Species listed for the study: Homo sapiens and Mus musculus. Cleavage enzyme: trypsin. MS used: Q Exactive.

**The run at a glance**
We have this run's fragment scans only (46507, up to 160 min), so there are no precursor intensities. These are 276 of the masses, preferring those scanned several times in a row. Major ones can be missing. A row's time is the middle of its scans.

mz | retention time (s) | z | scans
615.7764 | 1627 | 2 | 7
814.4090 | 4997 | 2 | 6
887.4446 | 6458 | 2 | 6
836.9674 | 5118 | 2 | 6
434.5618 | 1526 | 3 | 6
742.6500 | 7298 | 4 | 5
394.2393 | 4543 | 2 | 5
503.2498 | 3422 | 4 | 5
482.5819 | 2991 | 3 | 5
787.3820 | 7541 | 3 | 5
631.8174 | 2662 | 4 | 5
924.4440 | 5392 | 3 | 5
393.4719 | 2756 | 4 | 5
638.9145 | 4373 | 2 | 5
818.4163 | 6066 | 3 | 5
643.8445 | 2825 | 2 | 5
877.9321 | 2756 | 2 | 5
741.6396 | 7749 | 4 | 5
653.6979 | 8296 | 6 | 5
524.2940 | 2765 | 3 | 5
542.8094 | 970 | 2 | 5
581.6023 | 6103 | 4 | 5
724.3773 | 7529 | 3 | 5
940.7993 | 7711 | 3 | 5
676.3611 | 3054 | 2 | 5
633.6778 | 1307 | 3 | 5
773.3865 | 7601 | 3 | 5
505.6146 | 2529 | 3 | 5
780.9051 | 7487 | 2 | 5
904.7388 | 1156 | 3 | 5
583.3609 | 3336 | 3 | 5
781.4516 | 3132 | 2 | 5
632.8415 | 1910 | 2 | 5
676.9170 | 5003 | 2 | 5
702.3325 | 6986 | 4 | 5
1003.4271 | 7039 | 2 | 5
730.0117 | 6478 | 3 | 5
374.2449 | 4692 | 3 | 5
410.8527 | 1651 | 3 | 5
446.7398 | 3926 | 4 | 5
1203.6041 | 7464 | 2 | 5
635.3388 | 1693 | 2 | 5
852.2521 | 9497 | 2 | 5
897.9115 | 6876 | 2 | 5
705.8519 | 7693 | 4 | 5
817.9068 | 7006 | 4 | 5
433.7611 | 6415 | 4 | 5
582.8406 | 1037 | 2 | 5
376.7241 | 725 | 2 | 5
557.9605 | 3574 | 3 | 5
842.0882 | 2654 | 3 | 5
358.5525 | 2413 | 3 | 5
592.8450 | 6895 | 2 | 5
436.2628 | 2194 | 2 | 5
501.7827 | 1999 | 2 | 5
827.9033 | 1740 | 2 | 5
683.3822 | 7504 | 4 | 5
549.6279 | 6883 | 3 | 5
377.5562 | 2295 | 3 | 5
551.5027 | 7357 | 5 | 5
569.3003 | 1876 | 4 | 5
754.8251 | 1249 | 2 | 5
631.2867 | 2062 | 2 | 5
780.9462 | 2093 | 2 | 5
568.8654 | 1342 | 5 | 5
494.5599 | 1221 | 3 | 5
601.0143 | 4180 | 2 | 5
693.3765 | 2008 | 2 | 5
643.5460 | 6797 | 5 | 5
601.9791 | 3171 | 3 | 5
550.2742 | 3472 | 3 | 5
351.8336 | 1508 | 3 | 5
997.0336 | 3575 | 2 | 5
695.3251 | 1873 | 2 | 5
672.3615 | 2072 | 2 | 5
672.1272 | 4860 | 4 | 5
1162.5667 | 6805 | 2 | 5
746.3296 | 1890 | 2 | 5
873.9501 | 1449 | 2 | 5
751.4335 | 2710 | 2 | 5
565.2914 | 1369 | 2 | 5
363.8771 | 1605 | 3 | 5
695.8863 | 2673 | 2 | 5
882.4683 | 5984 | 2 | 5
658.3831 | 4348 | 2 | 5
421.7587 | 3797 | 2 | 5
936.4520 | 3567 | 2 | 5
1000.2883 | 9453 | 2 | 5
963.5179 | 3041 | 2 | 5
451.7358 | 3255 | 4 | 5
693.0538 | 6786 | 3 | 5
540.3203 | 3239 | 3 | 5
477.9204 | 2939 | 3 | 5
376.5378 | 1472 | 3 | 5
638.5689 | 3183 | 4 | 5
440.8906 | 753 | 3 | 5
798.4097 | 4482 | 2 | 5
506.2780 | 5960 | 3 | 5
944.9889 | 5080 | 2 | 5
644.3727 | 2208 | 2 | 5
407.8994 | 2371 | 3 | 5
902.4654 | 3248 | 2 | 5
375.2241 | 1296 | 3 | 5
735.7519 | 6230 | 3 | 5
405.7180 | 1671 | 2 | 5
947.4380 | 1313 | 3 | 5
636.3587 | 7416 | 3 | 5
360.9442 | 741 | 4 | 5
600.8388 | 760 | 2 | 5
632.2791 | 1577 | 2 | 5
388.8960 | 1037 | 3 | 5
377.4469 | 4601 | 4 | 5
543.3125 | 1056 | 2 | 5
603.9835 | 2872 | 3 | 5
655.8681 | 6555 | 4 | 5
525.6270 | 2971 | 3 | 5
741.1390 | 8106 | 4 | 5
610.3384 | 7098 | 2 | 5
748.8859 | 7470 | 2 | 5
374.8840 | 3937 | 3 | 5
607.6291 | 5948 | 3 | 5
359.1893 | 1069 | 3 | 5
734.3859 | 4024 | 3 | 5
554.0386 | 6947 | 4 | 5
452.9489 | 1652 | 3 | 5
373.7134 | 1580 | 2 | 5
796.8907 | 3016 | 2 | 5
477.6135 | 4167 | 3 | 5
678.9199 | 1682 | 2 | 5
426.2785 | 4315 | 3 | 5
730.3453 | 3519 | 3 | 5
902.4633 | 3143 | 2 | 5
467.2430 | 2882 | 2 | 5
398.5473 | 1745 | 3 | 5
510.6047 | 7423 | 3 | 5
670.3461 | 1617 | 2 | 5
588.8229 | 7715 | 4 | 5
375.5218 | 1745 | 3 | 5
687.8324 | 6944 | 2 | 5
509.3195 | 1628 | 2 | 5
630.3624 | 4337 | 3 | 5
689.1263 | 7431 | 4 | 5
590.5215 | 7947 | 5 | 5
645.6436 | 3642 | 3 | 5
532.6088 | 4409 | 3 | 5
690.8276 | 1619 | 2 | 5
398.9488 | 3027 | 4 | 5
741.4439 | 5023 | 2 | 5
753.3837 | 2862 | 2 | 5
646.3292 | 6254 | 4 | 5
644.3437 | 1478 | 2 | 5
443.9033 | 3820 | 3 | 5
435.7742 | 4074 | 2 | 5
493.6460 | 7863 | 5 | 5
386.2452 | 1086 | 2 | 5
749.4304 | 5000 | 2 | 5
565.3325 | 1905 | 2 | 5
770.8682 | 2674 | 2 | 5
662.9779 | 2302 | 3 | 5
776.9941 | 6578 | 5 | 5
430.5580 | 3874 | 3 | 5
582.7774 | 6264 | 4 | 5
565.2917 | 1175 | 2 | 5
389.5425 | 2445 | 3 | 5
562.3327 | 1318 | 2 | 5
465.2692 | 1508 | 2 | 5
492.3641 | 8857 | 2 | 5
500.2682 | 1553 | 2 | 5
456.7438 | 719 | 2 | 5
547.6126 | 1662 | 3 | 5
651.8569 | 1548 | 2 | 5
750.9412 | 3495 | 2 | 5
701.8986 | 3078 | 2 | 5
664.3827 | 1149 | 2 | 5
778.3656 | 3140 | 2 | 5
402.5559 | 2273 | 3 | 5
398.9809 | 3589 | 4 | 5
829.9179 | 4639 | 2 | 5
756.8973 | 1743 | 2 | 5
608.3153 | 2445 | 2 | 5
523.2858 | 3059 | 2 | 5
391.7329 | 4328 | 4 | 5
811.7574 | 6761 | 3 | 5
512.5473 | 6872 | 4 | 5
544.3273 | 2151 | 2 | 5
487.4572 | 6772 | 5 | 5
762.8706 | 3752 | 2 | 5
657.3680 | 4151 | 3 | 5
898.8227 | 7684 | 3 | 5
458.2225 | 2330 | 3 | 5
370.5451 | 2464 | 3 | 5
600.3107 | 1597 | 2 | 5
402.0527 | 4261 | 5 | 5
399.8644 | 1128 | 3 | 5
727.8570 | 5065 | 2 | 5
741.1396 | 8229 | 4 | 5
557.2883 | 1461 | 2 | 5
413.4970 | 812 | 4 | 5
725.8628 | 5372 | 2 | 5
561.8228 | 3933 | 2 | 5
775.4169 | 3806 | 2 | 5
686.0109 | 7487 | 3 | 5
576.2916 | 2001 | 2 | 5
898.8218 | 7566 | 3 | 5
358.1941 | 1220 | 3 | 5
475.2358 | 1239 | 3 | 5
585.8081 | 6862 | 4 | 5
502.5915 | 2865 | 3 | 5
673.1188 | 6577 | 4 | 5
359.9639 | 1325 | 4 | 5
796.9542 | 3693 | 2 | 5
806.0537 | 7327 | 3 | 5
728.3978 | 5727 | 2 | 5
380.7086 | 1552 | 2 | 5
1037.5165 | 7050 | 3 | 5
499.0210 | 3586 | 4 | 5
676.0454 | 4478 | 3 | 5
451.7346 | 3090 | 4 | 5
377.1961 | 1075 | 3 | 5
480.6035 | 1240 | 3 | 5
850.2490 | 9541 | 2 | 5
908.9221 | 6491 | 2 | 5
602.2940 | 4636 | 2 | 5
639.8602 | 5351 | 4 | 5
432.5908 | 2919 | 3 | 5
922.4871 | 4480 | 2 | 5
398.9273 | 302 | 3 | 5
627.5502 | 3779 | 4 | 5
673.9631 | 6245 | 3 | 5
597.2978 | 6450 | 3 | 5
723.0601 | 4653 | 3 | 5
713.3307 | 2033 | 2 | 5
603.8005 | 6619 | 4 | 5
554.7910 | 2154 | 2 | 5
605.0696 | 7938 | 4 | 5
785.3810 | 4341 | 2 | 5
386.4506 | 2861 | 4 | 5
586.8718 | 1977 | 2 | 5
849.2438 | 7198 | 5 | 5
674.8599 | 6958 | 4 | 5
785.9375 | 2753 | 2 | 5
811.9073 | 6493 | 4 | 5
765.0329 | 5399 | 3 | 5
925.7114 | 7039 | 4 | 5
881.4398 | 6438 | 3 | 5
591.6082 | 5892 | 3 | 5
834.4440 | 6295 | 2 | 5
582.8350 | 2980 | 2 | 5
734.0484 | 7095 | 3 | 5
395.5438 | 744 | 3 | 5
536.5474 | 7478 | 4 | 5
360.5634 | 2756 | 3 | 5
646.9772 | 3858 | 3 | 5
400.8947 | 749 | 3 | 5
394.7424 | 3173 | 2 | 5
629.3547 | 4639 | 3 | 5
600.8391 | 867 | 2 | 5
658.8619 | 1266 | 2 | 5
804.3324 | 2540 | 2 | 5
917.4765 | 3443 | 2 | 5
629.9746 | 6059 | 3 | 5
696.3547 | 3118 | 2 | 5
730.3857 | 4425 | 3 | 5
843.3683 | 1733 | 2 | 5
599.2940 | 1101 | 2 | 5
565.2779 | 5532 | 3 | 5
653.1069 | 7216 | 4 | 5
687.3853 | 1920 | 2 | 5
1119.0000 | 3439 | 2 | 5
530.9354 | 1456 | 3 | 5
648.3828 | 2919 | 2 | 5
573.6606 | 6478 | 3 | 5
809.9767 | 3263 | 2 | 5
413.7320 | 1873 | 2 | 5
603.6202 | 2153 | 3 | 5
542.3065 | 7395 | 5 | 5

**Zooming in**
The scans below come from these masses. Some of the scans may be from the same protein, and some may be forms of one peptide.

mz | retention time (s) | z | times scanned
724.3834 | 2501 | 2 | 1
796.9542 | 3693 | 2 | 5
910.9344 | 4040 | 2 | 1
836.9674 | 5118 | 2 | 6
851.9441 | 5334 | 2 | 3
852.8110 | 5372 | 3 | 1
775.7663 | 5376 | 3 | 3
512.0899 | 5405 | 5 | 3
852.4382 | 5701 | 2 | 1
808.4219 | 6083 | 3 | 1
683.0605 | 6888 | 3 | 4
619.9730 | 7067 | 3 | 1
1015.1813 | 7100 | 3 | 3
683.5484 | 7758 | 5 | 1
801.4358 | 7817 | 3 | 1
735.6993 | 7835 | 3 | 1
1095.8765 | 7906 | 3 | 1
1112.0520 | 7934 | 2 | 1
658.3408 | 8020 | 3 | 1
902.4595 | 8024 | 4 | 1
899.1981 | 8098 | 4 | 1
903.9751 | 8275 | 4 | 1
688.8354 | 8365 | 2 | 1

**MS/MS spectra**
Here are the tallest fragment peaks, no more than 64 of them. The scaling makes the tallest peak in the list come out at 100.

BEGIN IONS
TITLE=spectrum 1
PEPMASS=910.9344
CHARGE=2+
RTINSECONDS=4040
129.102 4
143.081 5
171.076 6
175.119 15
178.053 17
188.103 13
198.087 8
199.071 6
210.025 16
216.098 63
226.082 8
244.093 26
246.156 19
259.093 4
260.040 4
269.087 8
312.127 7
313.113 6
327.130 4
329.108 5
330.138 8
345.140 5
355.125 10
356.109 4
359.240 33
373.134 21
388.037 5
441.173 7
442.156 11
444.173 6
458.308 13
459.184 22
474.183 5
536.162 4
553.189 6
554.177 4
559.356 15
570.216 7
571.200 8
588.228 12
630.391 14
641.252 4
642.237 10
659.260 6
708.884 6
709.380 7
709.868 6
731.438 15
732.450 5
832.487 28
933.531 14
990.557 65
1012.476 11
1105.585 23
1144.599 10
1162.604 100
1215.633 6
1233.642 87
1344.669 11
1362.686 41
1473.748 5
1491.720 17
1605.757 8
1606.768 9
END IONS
ID: NTNEEAGDGTTTATVLAR [99%]
Annotated peaks:
mz,ion
175.119,y1
188.103,a2
198.087,b2-H2O
199.071,b2-NH3
216.098,b2
226.082,internal NE-H2O
244.093,internal NE
246.156,y2
259.093,internal EE
312.127,b3-H2O
313.113,b3-NH3
327.130,internal TNE-H2O
330.138,b3
345.140,internal TNE
355.125,internal NEE-H2O
359.240,y3
373.134,internal NEE
441.173,b4-H2O
442.156,b4-NH3
444.173,internal NEEA
458.308,y4
459.184,b4
474.183,internal TNEE
559.356,y5
570.216,b5-H2O
571.200,b5-NH3
588.228,b5
630.391,y6
641.252,b6-H2O
642.237,b6-NH3
659.260,b6
731.438,y7
832.487,y8
933.531,y9
990.557,y10
1105.585,y11
1144.599,y12-H2O
1162.604,y12
1215.633,y13-H2O
1233.642,y13
1344.669,y14-H2O
1362.686,y14
1491.720,y15
1605.757,y16
1606.768,y16 iso1

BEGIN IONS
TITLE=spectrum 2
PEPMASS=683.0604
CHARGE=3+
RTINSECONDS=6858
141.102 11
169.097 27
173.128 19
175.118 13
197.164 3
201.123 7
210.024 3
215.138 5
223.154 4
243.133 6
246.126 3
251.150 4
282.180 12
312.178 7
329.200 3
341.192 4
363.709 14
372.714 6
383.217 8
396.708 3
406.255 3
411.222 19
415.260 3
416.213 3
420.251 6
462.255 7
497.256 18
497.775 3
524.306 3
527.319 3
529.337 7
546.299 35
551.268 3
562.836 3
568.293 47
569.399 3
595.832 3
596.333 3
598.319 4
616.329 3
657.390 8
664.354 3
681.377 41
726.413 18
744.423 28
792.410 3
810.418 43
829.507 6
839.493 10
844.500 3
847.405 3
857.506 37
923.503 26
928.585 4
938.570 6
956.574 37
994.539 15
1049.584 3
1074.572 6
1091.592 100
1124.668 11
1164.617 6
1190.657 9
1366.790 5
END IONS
ID: KISSIQSIVPALEIANAHR [99%]
Annotated peaks:
mz,ion
141.102,internal PA-CO
169.097,internal PA
173.128,internal IS-CO
175.118,y1
201.123,internal IS
215.138,internal LE-CO
243.133,internal LE
282.180,internal PAL
312.178,y2
329.200,b6(2+)
341.192,y6(2+)
363.709,b7-H2O(2+)
372.714,b7(2+)
383.217,y3
396.708,y7-H2O(2+)
411.222,internal PALE
416.213,internal SSIQ
420.251,b8-H2O(2+)
462.255,y8(2+)
497.256,y4
497.775,y9(2+)
524.306,internal PALEI
527.319,b10(2+)
529.337,b5
546.299,y10(2+)
551.268,y5-NH3
562.836,b11(2+)
568.293,y5
595.832,y11(2+)
596.333,y11(2+) iso1
657.390,b6
664.354,y6-NH3
681.377,y6
726.413,b7-H2O
744.423,b7
792.410,y7-H2O
810.418,y7
829.507,a8
839.493,b8-H2O
857.506,b8
923.503,y8
928.585,a9
938.570,b9-H2O
956.574,b9
994.539,y9
1074.572,y10-NH3
1091.592,y10
1124.668,b11
1190.657,y11
1366.790,b13

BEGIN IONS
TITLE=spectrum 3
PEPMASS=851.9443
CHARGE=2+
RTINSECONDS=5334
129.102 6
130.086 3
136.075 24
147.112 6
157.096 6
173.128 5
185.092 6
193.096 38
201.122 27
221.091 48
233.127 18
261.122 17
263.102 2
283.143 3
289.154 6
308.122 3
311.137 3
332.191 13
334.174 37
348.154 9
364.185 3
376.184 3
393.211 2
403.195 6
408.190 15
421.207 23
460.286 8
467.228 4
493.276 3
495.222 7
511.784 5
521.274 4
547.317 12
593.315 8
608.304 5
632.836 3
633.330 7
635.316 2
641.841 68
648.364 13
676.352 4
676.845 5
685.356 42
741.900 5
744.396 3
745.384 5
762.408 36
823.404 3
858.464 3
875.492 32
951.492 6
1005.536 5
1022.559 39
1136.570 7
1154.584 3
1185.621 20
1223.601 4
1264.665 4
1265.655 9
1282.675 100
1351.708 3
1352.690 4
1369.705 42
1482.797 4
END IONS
ID: GYISPYFINTSKGQK [99%]
Annotated peaks:
mz,ion
129.102,y1-H2O
130.086,y1-NH3
136.075,Y immonium
147.112,y1
157.096,internal SP-CO
173.128,internal IS-CO
185.092,internal SP
193.096,a2
201.122,internal IS
221.091,b2
233.127,internal PY-CO
261.122,internal PY
283.143,internal YF-CO
311.137,internal YF
332.191,y3
334.174,b3
348.154,internal SPY
364.185,internal YIS
393.211,a4
403.195,b4-H2O
408.190,internal PYF
421.207,b4
460.286,y4
495.222,internal SPYF
511.784,y9(2+)
521.274,internal PYFI
547.317,y5
593.315,y10(2+)
632.836,y11-H2O(2+)
633.330,y11-NH3(2+)
635.316,internal PYFIN
641.841,y11(2+)
648.364,y6
676.352,y12-H2O(2+)
676.845,y12-NH3(2+)
685.356,y12(2+)
741.900,y13(2+)
744.396,y7-H2O
745.384,y7-NH3
762.408,y7
858.464,y8-NH3
875.492,y8
1005.536,y9-NH3
1022.559,y9
1185.621,y10
1264.665,y11-H2O
1265.655,y11-NH3
1282.675,y11
1352.690,y12-NH3
1369.705,y12
1482.797,y13

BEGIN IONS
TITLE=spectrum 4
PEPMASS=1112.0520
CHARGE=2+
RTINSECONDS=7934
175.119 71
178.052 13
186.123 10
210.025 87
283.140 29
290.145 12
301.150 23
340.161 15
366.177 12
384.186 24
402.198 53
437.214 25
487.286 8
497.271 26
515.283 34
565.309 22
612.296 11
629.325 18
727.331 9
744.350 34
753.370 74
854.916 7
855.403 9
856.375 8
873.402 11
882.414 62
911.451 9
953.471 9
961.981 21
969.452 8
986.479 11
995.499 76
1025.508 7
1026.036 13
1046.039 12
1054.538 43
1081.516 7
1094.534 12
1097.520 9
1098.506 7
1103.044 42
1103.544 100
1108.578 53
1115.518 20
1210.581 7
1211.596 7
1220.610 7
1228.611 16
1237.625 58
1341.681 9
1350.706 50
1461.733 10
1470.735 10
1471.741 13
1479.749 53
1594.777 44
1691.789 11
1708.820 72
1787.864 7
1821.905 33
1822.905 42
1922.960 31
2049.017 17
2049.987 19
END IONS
ID: DGKTLNDELEIIEGMKFDR [99%]
Annotated peaks:
mz,ion
175.119,y1
186.123,internal GK
283.140,b3-H2O
290.145,y2
301.150,b3
384.186,b4-H2O
402.198,b4
437.214,y3
487.286,a5
497.271,b5-H2O
515.283,b5
565.309,y4
612.296,b6-NH3
629.325,b6
727.331,b7-NH3
744.350,b7
753.370,y6
854.916,y14(2+)
856.375,b8-NH3
873.402,b8
882.414,y7
911.451,y15(2+)
953.471,y16-NH3(2+)
961.981,y16(2+)
969.452,b9-NH3
986.479,b9
995.499,y8
1026.036,y17(2+)
1054.538,y18(2+)
1097.520,b10-H2O
1103.044,prec-H2O(2+)
1103.544,prec-NH3(2+)
1108.578,y9
1115.518,b10
1228.611,b11
1237.625,y10
1341.681,b12
1350.706,y11
1461.733,y12-H2O
1470.735,b13
1471.741,b13 iso1
1479.749,y12
1594.777,y13
1691.789,y14-NH3
1708.820,y14
1821.905,y15
1822.905,y15 iso1
1922.960,y16

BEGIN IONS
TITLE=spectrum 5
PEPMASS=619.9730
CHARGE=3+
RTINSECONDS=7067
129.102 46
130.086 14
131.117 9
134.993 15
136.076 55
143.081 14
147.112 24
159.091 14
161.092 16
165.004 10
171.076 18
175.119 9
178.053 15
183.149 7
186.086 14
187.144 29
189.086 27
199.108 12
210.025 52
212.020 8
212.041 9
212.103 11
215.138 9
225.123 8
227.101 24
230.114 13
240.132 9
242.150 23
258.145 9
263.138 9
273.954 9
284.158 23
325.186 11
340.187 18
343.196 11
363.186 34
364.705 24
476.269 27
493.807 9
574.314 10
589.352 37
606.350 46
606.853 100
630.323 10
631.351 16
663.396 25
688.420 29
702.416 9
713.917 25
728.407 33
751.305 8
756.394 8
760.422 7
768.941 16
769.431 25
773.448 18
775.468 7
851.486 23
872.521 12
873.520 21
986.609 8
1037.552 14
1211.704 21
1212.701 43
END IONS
ID: GQKCEFQDAYVLLSEK [99%]
Annotated peaks:
mz,ion
129.102,y1-H2O
130.086,y1-NH3
136.076,Y immonium
147.112,y1
186.086,b2
258.145,y2-H2O
363.186,y3
476.269,y4
589.352,y5
688.420,y6
851.486,y7
1037.552,y9

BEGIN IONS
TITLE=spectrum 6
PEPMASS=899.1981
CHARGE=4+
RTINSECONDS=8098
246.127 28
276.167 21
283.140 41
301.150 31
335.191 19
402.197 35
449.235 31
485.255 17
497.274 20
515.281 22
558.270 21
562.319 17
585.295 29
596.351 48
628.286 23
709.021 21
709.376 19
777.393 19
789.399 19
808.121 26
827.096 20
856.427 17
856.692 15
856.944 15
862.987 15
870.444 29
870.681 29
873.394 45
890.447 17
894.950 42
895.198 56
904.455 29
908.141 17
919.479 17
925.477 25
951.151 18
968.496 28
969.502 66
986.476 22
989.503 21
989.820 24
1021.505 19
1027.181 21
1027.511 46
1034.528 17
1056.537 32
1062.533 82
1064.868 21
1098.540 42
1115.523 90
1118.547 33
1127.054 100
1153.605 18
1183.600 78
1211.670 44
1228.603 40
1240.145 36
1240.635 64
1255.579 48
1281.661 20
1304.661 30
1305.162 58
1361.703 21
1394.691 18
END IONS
Relative to scan 4, this peptide measures about 1370.67 Da heavier. The peaks in common include that scan's b3, b4, b5, b8, b9, b10 and b11.
ID: DGKTLNDELEIIEGMKFDRGYISPYFINTSK [99%]
Annotated peaks:
mz,ion
283.140,b3-H2O
301.150,b3
335.191,y3
402.197,b4
449.235,y4
485.255,y8(2+)
497.274,b5-H2O
515.281,b5
558.270,b10(2+)
562.319,y5
789.399,y20(3+)
827.096,y21(3+)
870.444,y30(4+)
873.394,b8
894.950,prec-NH3(4+)
895.198,prec-NH3(4+) iso1
904.455,y15(2+)
968.496,y16(2+)
969.502,y8
986.476,b9
1027.181,y26(3+)
1027.511,y26(3+) iso1
1056.537,y9
1062.533,y18(2+)
1064.868,y27(3+)
1098.540,y28(3+)
1115.523,b10
1118.547,y19-NH3(2+)
1127.054,y19(2+)
1183.600,y20(2+)
1228.603,b11
1240.145,y21(2+)
1304.661,y22(2+)
1305.162,y22(2+) iso1

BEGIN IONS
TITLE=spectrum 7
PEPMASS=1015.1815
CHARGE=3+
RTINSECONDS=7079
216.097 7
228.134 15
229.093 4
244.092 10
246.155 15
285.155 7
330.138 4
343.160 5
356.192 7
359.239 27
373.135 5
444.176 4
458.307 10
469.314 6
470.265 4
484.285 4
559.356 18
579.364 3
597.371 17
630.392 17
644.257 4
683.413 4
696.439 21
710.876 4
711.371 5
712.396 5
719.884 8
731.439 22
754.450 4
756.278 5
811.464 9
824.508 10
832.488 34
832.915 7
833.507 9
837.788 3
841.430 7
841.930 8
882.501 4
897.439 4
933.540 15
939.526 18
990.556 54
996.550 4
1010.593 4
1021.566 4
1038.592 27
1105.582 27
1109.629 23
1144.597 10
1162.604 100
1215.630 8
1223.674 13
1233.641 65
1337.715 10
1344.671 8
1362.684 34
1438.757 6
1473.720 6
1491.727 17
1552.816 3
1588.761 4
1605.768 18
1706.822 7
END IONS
Relative to scan 1, this peptide measures about 1222.67 Da heavier. The peaks in common include scan 1's y9, y10, y11, y12, y13, y14, y15 and y16. Moved by the same mass: scan 1's b2 to 1438.757 (b14 here), b3 to 1552.816 (b15 here).
ID: NIGAKLVQDVANNTNEEAGDGTTTATVLAR [99%]
Annotated peaks:
mz,ion
216.097,internal NT
228.134,b2
229.093,internal NN
244.092,internal QD
246.155,y2
285.155,b3
330.138,internal NNT
343.160,internal VQD
356.192,b4
359.239,y3
373.135,internal NEE
458.307,y4
469.314,internal KLVQ
470.265,b9(2+)
484.285,b5
559.356,y5
579.364,b6-H2O
597.371,b6
630.392,y6
696.439,b7
710.876,b14-H2O(2+)
711.371,b14-NH3(2+)
719.884,b14(2+)
731.439,y7
832.488,y8
832.915,b16-NH3(2+)
841.430,b16(2+)
841.930,b16(2+) iso1
897.439,b17-NH3(2+)
933.540,y9
939.526,b9
990.556,y10
1010.593,a10
1021.566,b10-NH3
1038.592,b10
1105.582,y11
1109.629,b11
1144.597,y12-H2O
1162.604,y12
1215.630,y13-H2O
1223.674,b12
1233.641,y13
1337.715,b13
1344.671,y26(2+)
1362.684,y14
1438.757,b14
1473.720,y15-H2O
1491.727,y15
1552.816,b15
1605.768,y16
1706.822,y17

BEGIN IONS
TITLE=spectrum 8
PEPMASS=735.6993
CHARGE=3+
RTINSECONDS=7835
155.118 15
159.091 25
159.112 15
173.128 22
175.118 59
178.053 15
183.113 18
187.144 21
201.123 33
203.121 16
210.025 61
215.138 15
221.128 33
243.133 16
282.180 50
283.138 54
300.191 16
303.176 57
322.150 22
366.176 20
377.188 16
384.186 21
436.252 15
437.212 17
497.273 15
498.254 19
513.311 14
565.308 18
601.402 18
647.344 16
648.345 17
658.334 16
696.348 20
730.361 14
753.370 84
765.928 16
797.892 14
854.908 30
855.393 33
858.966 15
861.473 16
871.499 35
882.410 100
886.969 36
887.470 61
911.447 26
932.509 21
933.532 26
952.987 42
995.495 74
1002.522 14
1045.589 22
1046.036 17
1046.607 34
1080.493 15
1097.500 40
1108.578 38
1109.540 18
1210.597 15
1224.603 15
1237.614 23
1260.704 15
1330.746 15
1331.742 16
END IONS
ID: DGKT[Dehydrated]LNDELEIIEGMKFDR [45%]; D[Dehydrated]GKTLNDELEIIEGMKFDR [45%]
Same sequence; the site is what is uncertain.
Annotated peaks for the first candidate:
mz,ion
175.118,y1
215.138,internal EL-CO
243.133,internal EL
283.138,b3-H2O
366.176,b4-H2O
377.188,y6(2+)
384.186,b4
437.212,y3
497.273,b5
498.254,y8(2+)
565.308,y4
696.348,y5
753.370,y6
797.892,y13(2+)
854.908,y14(2+)
855.393,b8
882.410,y7
911.447,y15(2+)
995.495,y8
1080.493,b10-NH3
1097.500,b10
1108.578,y9
1210.597,b11
1237.614,y10

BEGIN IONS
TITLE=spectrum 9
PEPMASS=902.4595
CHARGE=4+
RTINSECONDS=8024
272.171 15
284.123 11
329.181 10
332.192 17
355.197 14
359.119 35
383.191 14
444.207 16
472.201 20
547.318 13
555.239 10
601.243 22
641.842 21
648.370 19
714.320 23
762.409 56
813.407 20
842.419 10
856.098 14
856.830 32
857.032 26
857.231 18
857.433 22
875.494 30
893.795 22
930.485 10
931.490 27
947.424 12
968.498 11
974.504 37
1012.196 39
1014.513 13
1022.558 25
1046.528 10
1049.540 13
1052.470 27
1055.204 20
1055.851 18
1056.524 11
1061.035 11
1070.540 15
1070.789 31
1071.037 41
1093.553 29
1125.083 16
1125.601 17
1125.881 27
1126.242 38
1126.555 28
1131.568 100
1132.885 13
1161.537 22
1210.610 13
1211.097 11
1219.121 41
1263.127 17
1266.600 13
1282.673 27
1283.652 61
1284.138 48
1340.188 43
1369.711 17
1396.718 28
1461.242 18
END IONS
Compared with scan 3, the neutral mass is about 1903.93 Da heavier. Shared peaks include scan 3's y5, y6, y7, y8, y9, y11, y11(2+) and y12.
ID: TLNDELEIIEGMKFDRGYISPYFINTSKGQK [99%]
Annotated peaks:
mz,ion
329.181,b3
332.192,y3
359.119,internal NDE
444.207,b4
472.201,internal LNDE
547.318,y5
555.239,b5-H2O
641.842,y11(2+)
648.370,y6
762.409,y7
856.098,y22(3+)
875.494,y8
893.795,y23(3+)
931.490,y24(3+)
974.504,y25(3+)
1012.196,y26(3+)
1022.558,y9
1055.204,y27(3+)
1061.035,y18(2+)
1093.553,y28(3+)
1125.083,y19(2+)
1131.568,y29(3+)
1210.610,y21-NH3(2+)
1219.121,y21(2+)
1282.673,y11
1283.652,y22(2+)
1284.138,b22-H2O(2+)
1340.188,y23(2+)
1369.711,y12
1396.718,y24(2+)
1461.242,y25(2+)

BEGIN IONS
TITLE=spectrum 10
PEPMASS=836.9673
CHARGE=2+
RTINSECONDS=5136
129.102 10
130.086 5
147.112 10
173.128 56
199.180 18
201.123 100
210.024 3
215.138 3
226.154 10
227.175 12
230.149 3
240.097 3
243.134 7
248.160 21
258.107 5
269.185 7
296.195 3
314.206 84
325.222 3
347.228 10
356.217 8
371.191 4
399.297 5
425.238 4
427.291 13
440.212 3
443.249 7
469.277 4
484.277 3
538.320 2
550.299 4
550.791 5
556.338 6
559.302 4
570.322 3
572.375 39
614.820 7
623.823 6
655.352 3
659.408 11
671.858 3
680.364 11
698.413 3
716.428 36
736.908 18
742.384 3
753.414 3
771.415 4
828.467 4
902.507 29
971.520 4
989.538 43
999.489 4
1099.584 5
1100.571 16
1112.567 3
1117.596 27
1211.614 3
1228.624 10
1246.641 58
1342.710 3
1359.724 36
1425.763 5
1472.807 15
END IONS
ID: TVIIEQSWGSPKVTK [99%]
Annotated peaks:
mz,ion
129.102,y1-H2O
130.086,y1-NH3
147.112,y1
173.128,a2
199.180,internal II-CO
201.123,b2
215.138,internal IE-CO
226.154,internal PK
227.175,internal II
230.149,y2-H2O
240.097,internal EQ-H2O
243.134,internal IE
248.160,y2
258.107,internal EQ
296.195,b3-H2O
314.206,b3
325.222,internal PKV
347.228,y3
356.217,internal IIE
371.191,internal IEQ
399.297,a4
427.291,b4
443.249,y8-NH3(2+)
484.277,internal IIEQ
538.320,b5-H2O
550.299,y10-H2O(2+)
550.791,y10-NH3(2+)
556.338,b5
559.302,y10(2+)
572.375,y5
614.820,y11-H2O(2+)
623.823,y11(2+)
659.408,y6
671.858,y12-NH3(2+)
680.364,y12(2+)
698.413,y7-H2O
716.428,y7
736.908,y13(2+)
753.414,b7-H2O
902.507,y8
971.520,y9-H2O
989.538,y9
1099.584,y10-H2O
1100.571,y10-NH3
1117.596,y10
1228.624,y11-H2O
1246.641,y11
1359.724,y12
1425.763,b13
1472.807,y13

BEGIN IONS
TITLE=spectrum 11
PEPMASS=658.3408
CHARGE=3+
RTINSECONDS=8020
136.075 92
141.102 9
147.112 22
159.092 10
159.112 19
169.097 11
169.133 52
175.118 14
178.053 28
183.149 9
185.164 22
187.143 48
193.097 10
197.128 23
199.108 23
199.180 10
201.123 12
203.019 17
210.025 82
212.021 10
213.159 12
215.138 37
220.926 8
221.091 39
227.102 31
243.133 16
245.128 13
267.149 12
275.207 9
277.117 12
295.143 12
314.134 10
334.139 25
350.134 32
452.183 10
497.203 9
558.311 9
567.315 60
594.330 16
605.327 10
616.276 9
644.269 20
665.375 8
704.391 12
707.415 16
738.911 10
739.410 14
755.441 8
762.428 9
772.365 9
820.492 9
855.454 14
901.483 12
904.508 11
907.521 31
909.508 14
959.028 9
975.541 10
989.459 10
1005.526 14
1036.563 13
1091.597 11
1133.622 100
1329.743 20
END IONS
ID: YGEFFPVPESILTSMKK [99%]
Annotated peaks:
mz,ion
136.075,Y immonium
147.112,y1
169.133,internal PV-CO
187.143,internal LT-CO
193.097,a2
197.128,internal PV
199.108,internal PE-CO
201.123,internal SI
215.138,internal LT
221.091,b2
227.102,internal PE
245.128,internal FP
267.149,internal FF-CO
275.207,y2
277.117,internal EF
295.143,internal FF
314.134,internal PES
334.139,internal GEF
350.134,b3
497.203,b4
558.311,y10-H2O(2+)
567.315,y10(2+)
594.330,y5
616.276,a5
644.269,b5
665.375,y12(2+)
707.415,y6
738.911,y13(2+)
739.410,y13(2+) iso1
820.492,y7
907.521,y8
1036.563,y9
1133.622,y10
1329.743,y12

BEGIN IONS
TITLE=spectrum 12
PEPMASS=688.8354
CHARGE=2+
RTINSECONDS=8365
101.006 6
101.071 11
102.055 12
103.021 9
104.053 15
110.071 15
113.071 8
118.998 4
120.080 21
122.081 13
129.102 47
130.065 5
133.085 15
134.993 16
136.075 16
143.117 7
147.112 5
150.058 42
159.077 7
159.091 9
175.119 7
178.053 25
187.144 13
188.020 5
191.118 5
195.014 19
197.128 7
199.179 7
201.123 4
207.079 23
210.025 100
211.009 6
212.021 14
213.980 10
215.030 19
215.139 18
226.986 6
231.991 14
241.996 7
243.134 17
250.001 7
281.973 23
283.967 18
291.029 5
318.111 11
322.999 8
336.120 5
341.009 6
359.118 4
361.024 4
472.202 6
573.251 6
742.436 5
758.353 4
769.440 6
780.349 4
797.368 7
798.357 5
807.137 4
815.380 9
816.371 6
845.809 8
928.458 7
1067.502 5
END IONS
ID: TLNDELEIIEGM [99%]
Annotated peaks:
mz,ion
102.055,E immonium
104.053,M immonium
150.058,y1
187.144,a2
197.128,b2-H2O
207.079,y2
215.139,b2
318.111,y3-H2O
336.120,y3
359.118,internal NDE
472.202,internal LNDE
573.251,b5
797.368,b7-H2O
815.380,b7
928.458,b8

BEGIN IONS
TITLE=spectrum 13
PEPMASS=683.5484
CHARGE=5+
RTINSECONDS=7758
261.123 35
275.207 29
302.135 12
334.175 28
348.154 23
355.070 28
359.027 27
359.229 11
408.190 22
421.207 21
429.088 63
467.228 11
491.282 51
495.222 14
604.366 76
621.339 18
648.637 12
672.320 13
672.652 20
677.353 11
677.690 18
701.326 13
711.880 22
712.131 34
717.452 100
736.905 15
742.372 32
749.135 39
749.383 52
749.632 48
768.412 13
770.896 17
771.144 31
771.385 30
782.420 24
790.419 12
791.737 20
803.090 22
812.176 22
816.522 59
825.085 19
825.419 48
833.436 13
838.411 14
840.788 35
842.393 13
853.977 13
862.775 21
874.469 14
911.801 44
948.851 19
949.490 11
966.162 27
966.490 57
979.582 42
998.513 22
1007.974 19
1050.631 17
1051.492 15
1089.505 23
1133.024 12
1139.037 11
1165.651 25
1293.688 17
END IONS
ID: GYISPYFINTSKGQKC[Carbamidomethyl]EFQDAYVLLSEKK [99%]
Annotated peaks:
mz,ion
275.207,y2
334.175,b3
348.154,internal SPY
359.229,y6(2+)
408.190,internal PYF
421.207,b4
491.282,y4
495.222,internal SPYF
604.366,y5
677.353,b12-H2O(2+)
711.880,y12-H2O(2+)
717.452,y6
816.522,y7
825.085,y21(3+)
825.419,y21(3+) iso1
862.775,y22(3+)
911.801,y23(3+)
966.162,y24(3+)
966.490,y24(3+) iso1
979.582,y8
998.513,y25(3+)
1050.631,y9
1165.651,y10
1293.688,y11

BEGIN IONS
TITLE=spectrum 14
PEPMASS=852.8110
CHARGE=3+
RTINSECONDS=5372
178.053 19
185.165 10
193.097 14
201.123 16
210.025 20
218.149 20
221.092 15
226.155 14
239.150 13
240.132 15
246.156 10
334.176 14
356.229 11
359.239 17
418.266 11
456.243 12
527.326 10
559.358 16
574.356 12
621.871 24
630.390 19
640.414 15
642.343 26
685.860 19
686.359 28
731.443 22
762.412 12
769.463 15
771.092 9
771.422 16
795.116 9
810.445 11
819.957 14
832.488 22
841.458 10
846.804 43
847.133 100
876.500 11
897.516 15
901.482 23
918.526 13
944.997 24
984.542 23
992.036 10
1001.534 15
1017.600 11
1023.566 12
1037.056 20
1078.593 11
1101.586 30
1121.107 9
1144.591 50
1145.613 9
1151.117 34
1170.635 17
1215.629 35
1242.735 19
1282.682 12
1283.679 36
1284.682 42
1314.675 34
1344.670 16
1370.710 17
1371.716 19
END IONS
ID: GRTVIIEQSWGSPKVTKDGVTVAK [99%]
Annotated peaks:
mz,ion
201.123,y2-NH3
218.149,y2
418.266,y4
527.326,b5
574.356,y6
621.871,y12(2+)
640.414,b6
769.463,b7
819.957,b15(2+)
846.804,prec-H2O(3+)
847.133,prec-NH3(3+)
897.516,b8
901.482,y9-NH3
918.526,y9
984.542,b9
992.036,b18(2+)
1017.600,y10
1170.635,b10
1242.735,y12
1314.675,b12

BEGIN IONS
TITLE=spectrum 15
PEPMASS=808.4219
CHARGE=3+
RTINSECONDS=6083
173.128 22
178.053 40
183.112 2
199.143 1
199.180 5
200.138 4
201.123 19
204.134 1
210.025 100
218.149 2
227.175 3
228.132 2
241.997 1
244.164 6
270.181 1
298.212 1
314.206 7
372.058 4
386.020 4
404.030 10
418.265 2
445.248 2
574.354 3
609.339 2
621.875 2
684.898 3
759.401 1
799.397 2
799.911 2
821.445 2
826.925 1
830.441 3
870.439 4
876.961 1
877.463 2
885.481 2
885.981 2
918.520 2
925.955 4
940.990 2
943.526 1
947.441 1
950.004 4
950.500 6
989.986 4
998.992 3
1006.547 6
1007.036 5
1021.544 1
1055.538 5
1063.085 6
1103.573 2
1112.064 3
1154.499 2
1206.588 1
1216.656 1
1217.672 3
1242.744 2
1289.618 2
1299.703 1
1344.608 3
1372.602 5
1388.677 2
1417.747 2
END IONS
Compared with scan 14, this peptide measures about 133.17 Da lighter. The peaks in common include that scan's y2, y4, y6, y9, y12 and y12(2+).
ID: TVIIEQSWGS[Phospho]PKVTKDGVTVAK [95%]
Annotated peaks:
mz,ion
173.128,a2
183.112,b2-H2O
200.138,y2-H2O
201.123,b2
218.149,y2
314.206,b3
418.265,y4
574.354,y6
621.875,y12(2+)
684.898,y14-H3PO4(2+)
821.445,y16-H3PO4(2+)
826.925,y15(2+)
870.439,y16(2+)
885.481,y17-H3PO4(2+)
885.981,y17-H3PO4(2+) iso1
918.520,y9
925.955,y17-NH3(2+)
950.004,y18-H3PO4(2+)
950.500,y18-H3PO4(2+) iso1
989.986,y18-H2O(2+)
998.992,y18(2+)
1006.547,y19-H3PO4(2+)
1055.538,y19(2+)
1063.085,y20-H3PO4(2+)
1103.573,b20(2+)
1112.064,y20(2+)
1242.744,y12
1388.677,b12-H2O

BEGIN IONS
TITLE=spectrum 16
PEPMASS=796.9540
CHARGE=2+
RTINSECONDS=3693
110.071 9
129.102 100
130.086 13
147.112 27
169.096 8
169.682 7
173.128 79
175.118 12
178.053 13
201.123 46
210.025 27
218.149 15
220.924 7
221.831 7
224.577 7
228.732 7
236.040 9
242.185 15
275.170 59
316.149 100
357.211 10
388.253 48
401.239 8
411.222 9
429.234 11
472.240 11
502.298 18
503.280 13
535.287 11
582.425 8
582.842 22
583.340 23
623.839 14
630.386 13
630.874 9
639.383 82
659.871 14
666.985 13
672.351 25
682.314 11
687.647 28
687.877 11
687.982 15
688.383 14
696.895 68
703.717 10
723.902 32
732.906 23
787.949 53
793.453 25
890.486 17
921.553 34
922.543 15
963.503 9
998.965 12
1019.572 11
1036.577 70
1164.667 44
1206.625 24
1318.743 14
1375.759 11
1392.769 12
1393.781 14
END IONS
ID: SIDLKDKYKNIGAK [99%]
Annotated peaks:
mz,ion
129.102,y1-H2O
130.086,y1-NH3
147.112,y1
173.128,a2
201.123,b2
218.149,y2
242.185,internal LK
275.170,y3
316.149,b3
357.211,internal DLK
388.253,y4
401.239,a4
411.222,b4-H2O
429.234,b4
472.240,internal DLKD
502.298,y5
535.287,internal KDKY
582.842,y10(2+)
583.340,y10(2+) iso1
630.386,y6
630.874,y11-NH3(2+)
639.383,y11(2+)
659.871,b11(2+)
672.351,b6
687.877,y12-H2O(2+)
688.383,b12(2+)
696.895,y12(2+)
723.902,b13(2+)
787.949,prec-H2O(2+)
793.453,y7
921.553,y8
963.503,b8
1036.577,y9
1164.667,y10
1318.743,b11
1375.759,b12
1392.769,y12
1393.781,y12 iso1

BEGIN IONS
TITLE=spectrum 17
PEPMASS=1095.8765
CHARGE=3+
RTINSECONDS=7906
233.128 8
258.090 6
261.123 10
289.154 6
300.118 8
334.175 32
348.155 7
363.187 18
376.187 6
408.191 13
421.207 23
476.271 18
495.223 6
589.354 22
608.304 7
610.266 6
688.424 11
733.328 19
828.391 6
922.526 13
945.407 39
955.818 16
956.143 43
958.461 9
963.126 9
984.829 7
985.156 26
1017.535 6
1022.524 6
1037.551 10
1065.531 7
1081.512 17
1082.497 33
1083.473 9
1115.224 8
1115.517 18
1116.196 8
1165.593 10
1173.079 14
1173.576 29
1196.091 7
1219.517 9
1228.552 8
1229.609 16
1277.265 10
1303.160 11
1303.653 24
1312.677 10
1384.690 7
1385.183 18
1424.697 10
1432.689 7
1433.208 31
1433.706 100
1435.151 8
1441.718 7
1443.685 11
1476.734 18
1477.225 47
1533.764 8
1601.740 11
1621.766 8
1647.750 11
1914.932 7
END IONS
Relative to scan 13, the neutral mass is about 128.10 Da lighter. Recurring here: scan 13's b3 and b4. Shifted by that mass: that scan's y4 to 363.187 (y3 here), y5 to 476.271 (y4 here), y6 to 589.354 (y5 here), y7 to 688.424 (y6 here), y9 to 922.526 (y8 here).
ID: GYISPYFINTSKGQKC[Carbamidomethyl]EFQDAYVLLSEK [99%]
Annotated peaks:
mz,ion
334.175,b3
348.155,internal SPY
363.187,y3
408.191,internal PYF
421.207,b4
476.271,y4
495.223,internal SPYF
589.354,y5
688.424,y6
828.391,b7
922.526,y8
1037.551,y9
1065.531,y18(2+)
1173.079,y20(2+)
1173.576,y20(2+) iso1
1229.609,y21(2+)
1303.160,y22(2+)
1303.653,y22(2+) iso1
1312.677,y11
1384.690,y23(2+)
1385.183,y23(2+) iso1
1424.697,y12-NH3
1433.208,y24(2+)
1433.706,y24(2+) iso1
1441.718,y12
1476.734,y25(2+)
1477.225,y25(2+) iso1
1601.740,y13
1914.932,y16

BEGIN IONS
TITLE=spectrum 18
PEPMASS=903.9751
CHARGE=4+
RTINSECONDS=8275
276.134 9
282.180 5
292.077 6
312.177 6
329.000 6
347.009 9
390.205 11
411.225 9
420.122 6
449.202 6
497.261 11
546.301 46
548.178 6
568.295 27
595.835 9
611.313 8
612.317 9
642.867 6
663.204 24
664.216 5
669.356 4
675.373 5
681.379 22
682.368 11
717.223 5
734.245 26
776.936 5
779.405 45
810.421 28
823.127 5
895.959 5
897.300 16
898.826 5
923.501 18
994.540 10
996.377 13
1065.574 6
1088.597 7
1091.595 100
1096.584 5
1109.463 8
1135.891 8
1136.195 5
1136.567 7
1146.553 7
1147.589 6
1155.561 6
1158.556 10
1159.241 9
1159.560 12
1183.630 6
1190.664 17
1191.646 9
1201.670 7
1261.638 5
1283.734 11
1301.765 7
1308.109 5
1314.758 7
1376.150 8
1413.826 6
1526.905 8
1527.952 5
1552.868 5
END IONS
Relative to scan 2, this peptide measures about 1565.71 Da heavier. The peaks in common include that scan's y6, y7, y8, y9, y10, y10(2+), y11 and y11(2+). Shifted by that mass, divided by the ion's charge: that scan's b7(2+) to 1155.561 (b20(2+) here).
ID: C[Pyro-carbamidomethyl]EFQDAYVLLSEKKISSIQSIVPALEIANAHR [70%]; something unlisted [30%]
Annotated peaks:
mz,ion
276.134,y5-NH3(2+)
282.180,internal PAL
312.177,y2
411.225,internal PALE
420.122,b3
449.202,internal DAYV
497.261,y4
546.301,y10(2+)
548.178,b4
568.295,y5
595.835,y11(2+)
663.204,b5
681.379,y6
717.223,b6-NH3
734.245,b6
810.421,y7
897.300,b7
923.501,y8
994.540,y9
996.377,b8
1091.595,y10
1109.463,b9
1146.553,b20-H2O(2+)
1155.561,b20(2+)
1190.664,y11
1261.638,b22(2+)

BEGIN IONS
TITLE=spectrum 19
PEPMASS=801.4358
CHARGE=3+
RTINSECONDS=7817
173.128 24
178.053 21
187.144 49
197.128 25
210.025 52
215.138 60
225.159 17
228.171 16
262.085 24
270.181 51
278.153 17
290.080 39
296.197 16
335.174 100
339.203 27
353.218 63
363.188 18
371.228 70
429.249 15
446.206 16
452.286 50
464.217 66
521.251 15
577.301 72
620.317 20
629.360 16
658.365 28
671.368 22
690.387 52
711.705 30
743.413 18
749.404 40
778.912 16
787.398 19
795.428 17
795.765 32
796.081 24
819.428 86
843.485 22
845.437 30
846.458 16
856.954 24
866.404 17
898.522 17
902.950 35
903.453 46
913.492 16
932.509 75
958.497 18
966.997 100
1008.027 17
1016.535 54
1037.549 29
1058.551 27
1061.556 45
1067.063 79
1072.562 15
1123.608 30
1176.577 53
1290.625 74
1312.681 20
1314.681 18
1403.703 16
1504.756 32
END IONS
ID: GVITVKDGKTLNDELEIIEGMK [99%]
Annotated peaks:
mz,ion
187.144,internal IT-CO
197.128,internal IT-H2O
215.138,internal IT
228.171,internal VK
270.181,b3
278.153,y2
335.174,y3
353.218,b4-H2O
371.228,b4
429.249,internal KDGK
446.206,y4-H2O
452.286,b5-H2O
464.217,y4
577.301,y5
671.368,b13(2+)
690.387,y6
711.705,y19(3+)
749.404,y20(3+)
795.428,prec-H2O(3+)
795.765,prec-NH3(3+)
819.428,y7
845.437,y15(2+)
856.954,b16(2+)
898.522,b9
902.950,y16(2+)
903.453,y16(2+) iso1
913.492,b17(2+)
932.509,y8
958.497,y17-NH3(2+)
966.997,y17(2+)
1008.027,y18-NH3(2+)
1016.535,y18(2+)
1058.551,y19-NH3(2+)
1061.556,y9
1067.063,y19(2+)
1123.608,y20(2+)
1176.577,y10
1290.625,y11
1403.703,y12
1504.756,y13

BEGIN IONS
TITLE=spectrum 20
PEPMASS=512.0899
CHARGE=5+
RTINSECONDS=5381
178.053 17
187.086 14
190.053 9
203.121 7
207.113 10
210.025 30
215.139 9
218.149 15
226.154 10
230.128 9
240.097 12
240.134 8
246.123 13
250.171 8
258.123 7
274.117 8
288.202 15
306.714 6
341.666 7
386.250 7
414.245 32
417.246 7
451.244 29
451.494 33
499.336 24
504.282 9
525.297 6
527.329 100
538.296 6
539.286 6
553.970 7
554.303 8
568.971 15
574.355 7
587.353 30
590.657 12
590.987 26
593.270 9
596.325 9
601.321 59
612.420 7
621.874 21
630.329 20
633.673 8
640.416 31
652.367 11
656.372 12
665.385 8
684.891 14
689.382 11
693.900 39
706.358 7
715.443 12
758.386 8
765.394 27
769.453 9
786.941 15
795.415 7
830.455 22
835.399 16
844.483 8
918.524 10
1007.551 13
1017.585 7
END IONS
The same neutral mass as scan 14, in a different charge state and at about the same time. The peaks in common include that scan's b5, b6, b7, y2, y6, y9, y10 and y12(2+).
ID: GRTVIIEQSWGSPKVTKDGVTVAK [99%]
Annotated peaks:
mz,ion
218.149,y2
386.250,a4
414.245,b4
499.336,a5
527.329,b5
553.970,y16(3+)
554.303,y16(3+) iso1
574.355,y6
612.420,a6
621.874,y12(2+)
640.416,b6
665.385,y13(2+)
684.891,y14-H2O(2+)
689.382,y7
693.900,y14(2+)
769.453,b7
786.941,y15(2+)
830.455,y16(2+)
918.524,y9
1017.585,y10

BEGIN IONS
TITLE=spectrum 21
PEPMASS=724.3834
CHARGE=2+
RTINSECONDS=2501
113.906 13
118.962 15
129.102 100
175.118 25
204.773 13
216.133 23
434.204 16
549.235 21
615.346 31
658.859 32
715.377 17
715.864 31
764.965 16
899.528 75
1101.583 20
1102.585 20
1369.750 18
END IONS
ID: MSKSDPDKLATVR [99%]
Annotated peaks:
mz,ion
175.118,y1
216.133,internal SK
434.204,b4
549.235,b5
615.346,y11(2+)
658.859,y12(2+)
715.377,prec-H2O(2+)
715.864,prec-NH3(2+)
899.528,y8
1101.583,y10
1102.585,y10 iso1

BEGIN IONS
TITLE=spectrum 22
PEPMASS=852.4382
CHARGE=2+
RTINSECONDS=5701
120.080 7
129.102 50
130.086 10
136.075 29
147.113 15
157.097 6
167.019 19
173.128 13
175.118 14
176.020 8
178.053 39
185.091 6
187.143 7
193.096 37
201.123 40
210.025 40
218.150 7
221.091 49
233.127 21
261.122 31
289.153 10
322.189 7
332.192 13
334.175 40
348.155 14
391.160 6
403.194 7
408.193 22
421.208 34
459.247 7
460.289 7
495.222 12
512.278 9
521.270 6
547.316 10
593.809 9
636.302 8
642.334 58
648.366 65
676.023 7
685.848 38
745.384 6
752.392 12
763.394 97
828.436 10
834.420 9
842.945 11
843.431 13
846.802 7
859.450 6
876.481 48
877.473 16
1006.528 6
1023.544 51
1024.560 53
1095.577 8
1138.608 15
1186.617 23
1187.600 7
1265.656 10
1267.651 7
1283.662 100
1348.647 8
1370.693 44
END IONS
Against scan 3, this peptide measures about 0.99 Da heavier. The peaks in common include that scan's b2, b3, b4, y1, y3, y4, y5 and y6. Moved by the same mass, divided by the ion's charge: scan 3's y7 to 763.394, y8 to 876.481, y9 to 1023.544, y9(2+) to 512.278, y10 to 1186.617.
ID: GYISPYFIN[Deamidated]TSKGQK [99%]
Annotated peaks:
mz,ion
120.080,F immonium
129.102,y1-H2O
130.086,y1-NH3
136.075,Y immonium
147.113,y1
157.097,internal SP-CO
173.128,internal IS-CO
185.091,internal SP
193.096,a2
201.123,internal IS
221.091,b2
233.127,internal PY-CO
261.122,internal PY
332.192,y3
334.175,b3
348.155,internal SPY
403.194,b4-H2O
408.193,internal PYF
421.208,b4
460.289,y4
495.222,internal SPYF
512.278,y9(2+)
547.316,y5
593.809,y10(2+)
636.302,internal PYFIN[Deamidated]
642.334,y11(2+)
648.366,y6
685.848,y12(2+)
745.384,y7-H2O
763.394,y7
843.431,prec-H2O(2+)
859.450,y8-NH3
876.481,y8
1006.528,y9-NH3
1023.544,y9
1186.617,y10
1265.656,y11-H2O
1283.662,y11
1370.693,y12

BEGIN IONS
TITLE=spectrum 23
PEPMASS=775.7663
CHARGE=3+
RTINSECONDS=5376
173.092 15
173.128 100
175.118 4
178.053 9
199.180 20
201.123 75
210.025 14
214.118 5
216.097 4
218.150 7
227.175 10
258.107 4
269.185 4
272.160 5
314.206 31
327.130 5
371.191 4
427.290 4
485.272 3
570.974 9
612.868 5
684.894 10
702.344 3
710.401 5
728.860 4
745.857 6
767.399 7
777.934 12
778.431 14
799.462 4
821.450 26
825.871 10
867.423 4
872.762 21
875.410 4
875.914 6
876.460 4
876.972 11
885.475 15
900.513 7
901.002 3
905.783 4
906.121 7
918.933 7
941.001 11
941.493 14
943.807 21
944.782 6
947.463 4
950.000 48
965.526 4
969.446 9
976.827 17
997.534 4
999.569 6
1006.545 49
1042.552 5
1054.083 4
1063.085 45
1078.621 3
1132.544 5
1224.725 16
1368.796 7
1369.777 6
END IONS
Compared with scan 15, this peptide measures about 97.97 Da lighter. The peaks in common include that scan's b2, b3 and y2. Shifted by that mass, divided by the ion's charge: that scan's y15(2+) to 777.934, y16(2+) to 821.450, y18(2+) to 950.000, y19(2+) to 1006.545, y20(2+) to 1063.085.
ID: TVIIEQSWGSPKVTKD[Dehydrated]GVTVAK [75%]; TVIIEQSWGSPKVTKDGVT[Dehydrated]VAK [5%]; something unlisted [20%]
Same sequence; the site is what is uncertain.
Annotated peaks for the first candidate:
mz,ion
173.128,a2
199.180,internal II-CO
201.123,b2
216.097,internal QS
218.150,y2
227.175,internal II
258.107,internal EQ
272.160,internal TVA
314.206,b3
371.191,internal IEQ
427.290,b4
612.868,y12(2+)
684.894,y14(2+)
777.934,y15(2+)
778.431,y15(2+) iso1
799.462,y8
821.450,y16(2+)
876.460,b16(2+)
876.972,y17-NH3(2+)
885.475,y17(2+)
900.513,y9
941.001,y18-H2O(2+)
941.493,y18-NH3(2+)
950.000,y18(2+)
997.534,y19-H2O(2+)
1006.545,y19(2+)
1054.083,y20-H2O(2+)
1063.085,y20(2+)
1224.725,y12

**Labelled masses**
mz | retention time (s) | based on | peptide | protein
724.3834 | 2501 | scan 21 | MSKSDPDKLATVR | WARS2
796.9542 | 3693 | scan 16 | SIDLKDKYKNIGAK | HSPD1
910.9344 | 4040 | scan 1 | NTNEEAGDGTTTATVLAR | HSPD1
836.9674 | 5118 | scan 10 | TVIIEQSWGSPKVTK | HSPD1
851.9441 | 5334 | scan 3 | GYISPYFINTSKGQK | HSPD1
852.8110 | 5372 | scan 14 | GRTVIIEQSWGSPKVTKDGVTVAK | HSPD1
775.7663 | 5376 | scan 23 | TVIIEQSWGSPKVTKD[Dehydrated]GVTVAK (uncertain) | HSPD1, if the peptide is right
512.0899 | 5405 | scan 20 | GRTVIIEQSWGSPKVTKDGVTVAK | HSPD1
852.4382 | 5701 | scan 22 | GYISPYFIN[Deamidated]TSKGQK | HSPD1
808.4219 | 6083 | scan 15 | TVIIEQSWGS[Phospho]PKVTKDGVTVAK | HSPD1
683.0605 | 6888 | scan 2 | KISSIQSIVPALEIANAHR | HSPD1
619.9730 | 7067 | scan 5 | GQKCEFQDAYVLLSEK | HSPD1
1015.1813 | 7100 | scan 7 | NIGAKLVQDVANNTNEEAGDGTTTATVLAR | HSPD1
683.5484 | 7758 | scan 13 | GYISPYFINTSKGQKC[Carbamidomethyl]EFQDAYVLLSEKK | HSPD1
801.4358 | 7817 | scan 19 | GVITVKDGKTLNDELEIIEGMK | HSPD1
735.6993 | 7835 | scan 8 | DGKT[Dehydrated]LNDELEIIEGMKFDR (site uncertain) | HSPD1
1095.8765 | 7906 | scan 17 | GYISPYFINTSKGQKC[Carbamidomethyl]EFQDAYVLLSEK | HSPD1
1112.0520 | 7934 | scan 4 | DGKTLNDELEIIEGMKFDR | HSPD1
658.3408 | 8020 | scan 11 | YGEFFPVPESILTSMKK | WARS2
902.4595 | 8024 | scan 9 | TLNDELEIIEGMKFDRGYISPYFINTSKGQK | HSPD1
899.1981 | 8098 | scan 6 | DGKTLNDELEIIEGMKFDRGYISPYFINTSK | HSPD1
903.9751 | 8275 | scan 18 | C[Pyro-carbamidomethyl]EFQDAYVLLSEKKISSIQSIVPALEIANAHR (uncertain) | HSPD1, if the peptide is right
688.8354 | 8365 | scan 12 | TLNDELEIIEGM | HSPD1

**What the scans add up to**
- Scans 1, 2, 3, 4, 5, 6, 7, 8, 9, 10, 12, 13, 14, 15, 16, 17, 19, 20 and 22: 16 peptides of 60 kDa heat shock protein, mitochondrial (HSPD1, P10809). These scans cover residues 59-121 and 197-268 of its 573 residues. Scans 18 and 23 may belong here too.
- Scans 11 and 21: 2 peptides of Tryptophan--tRNA ligase, mitochondrial (WARS2, Q9UGM6). These scans cover residues 200-216 and 227-239 of its 360 residues.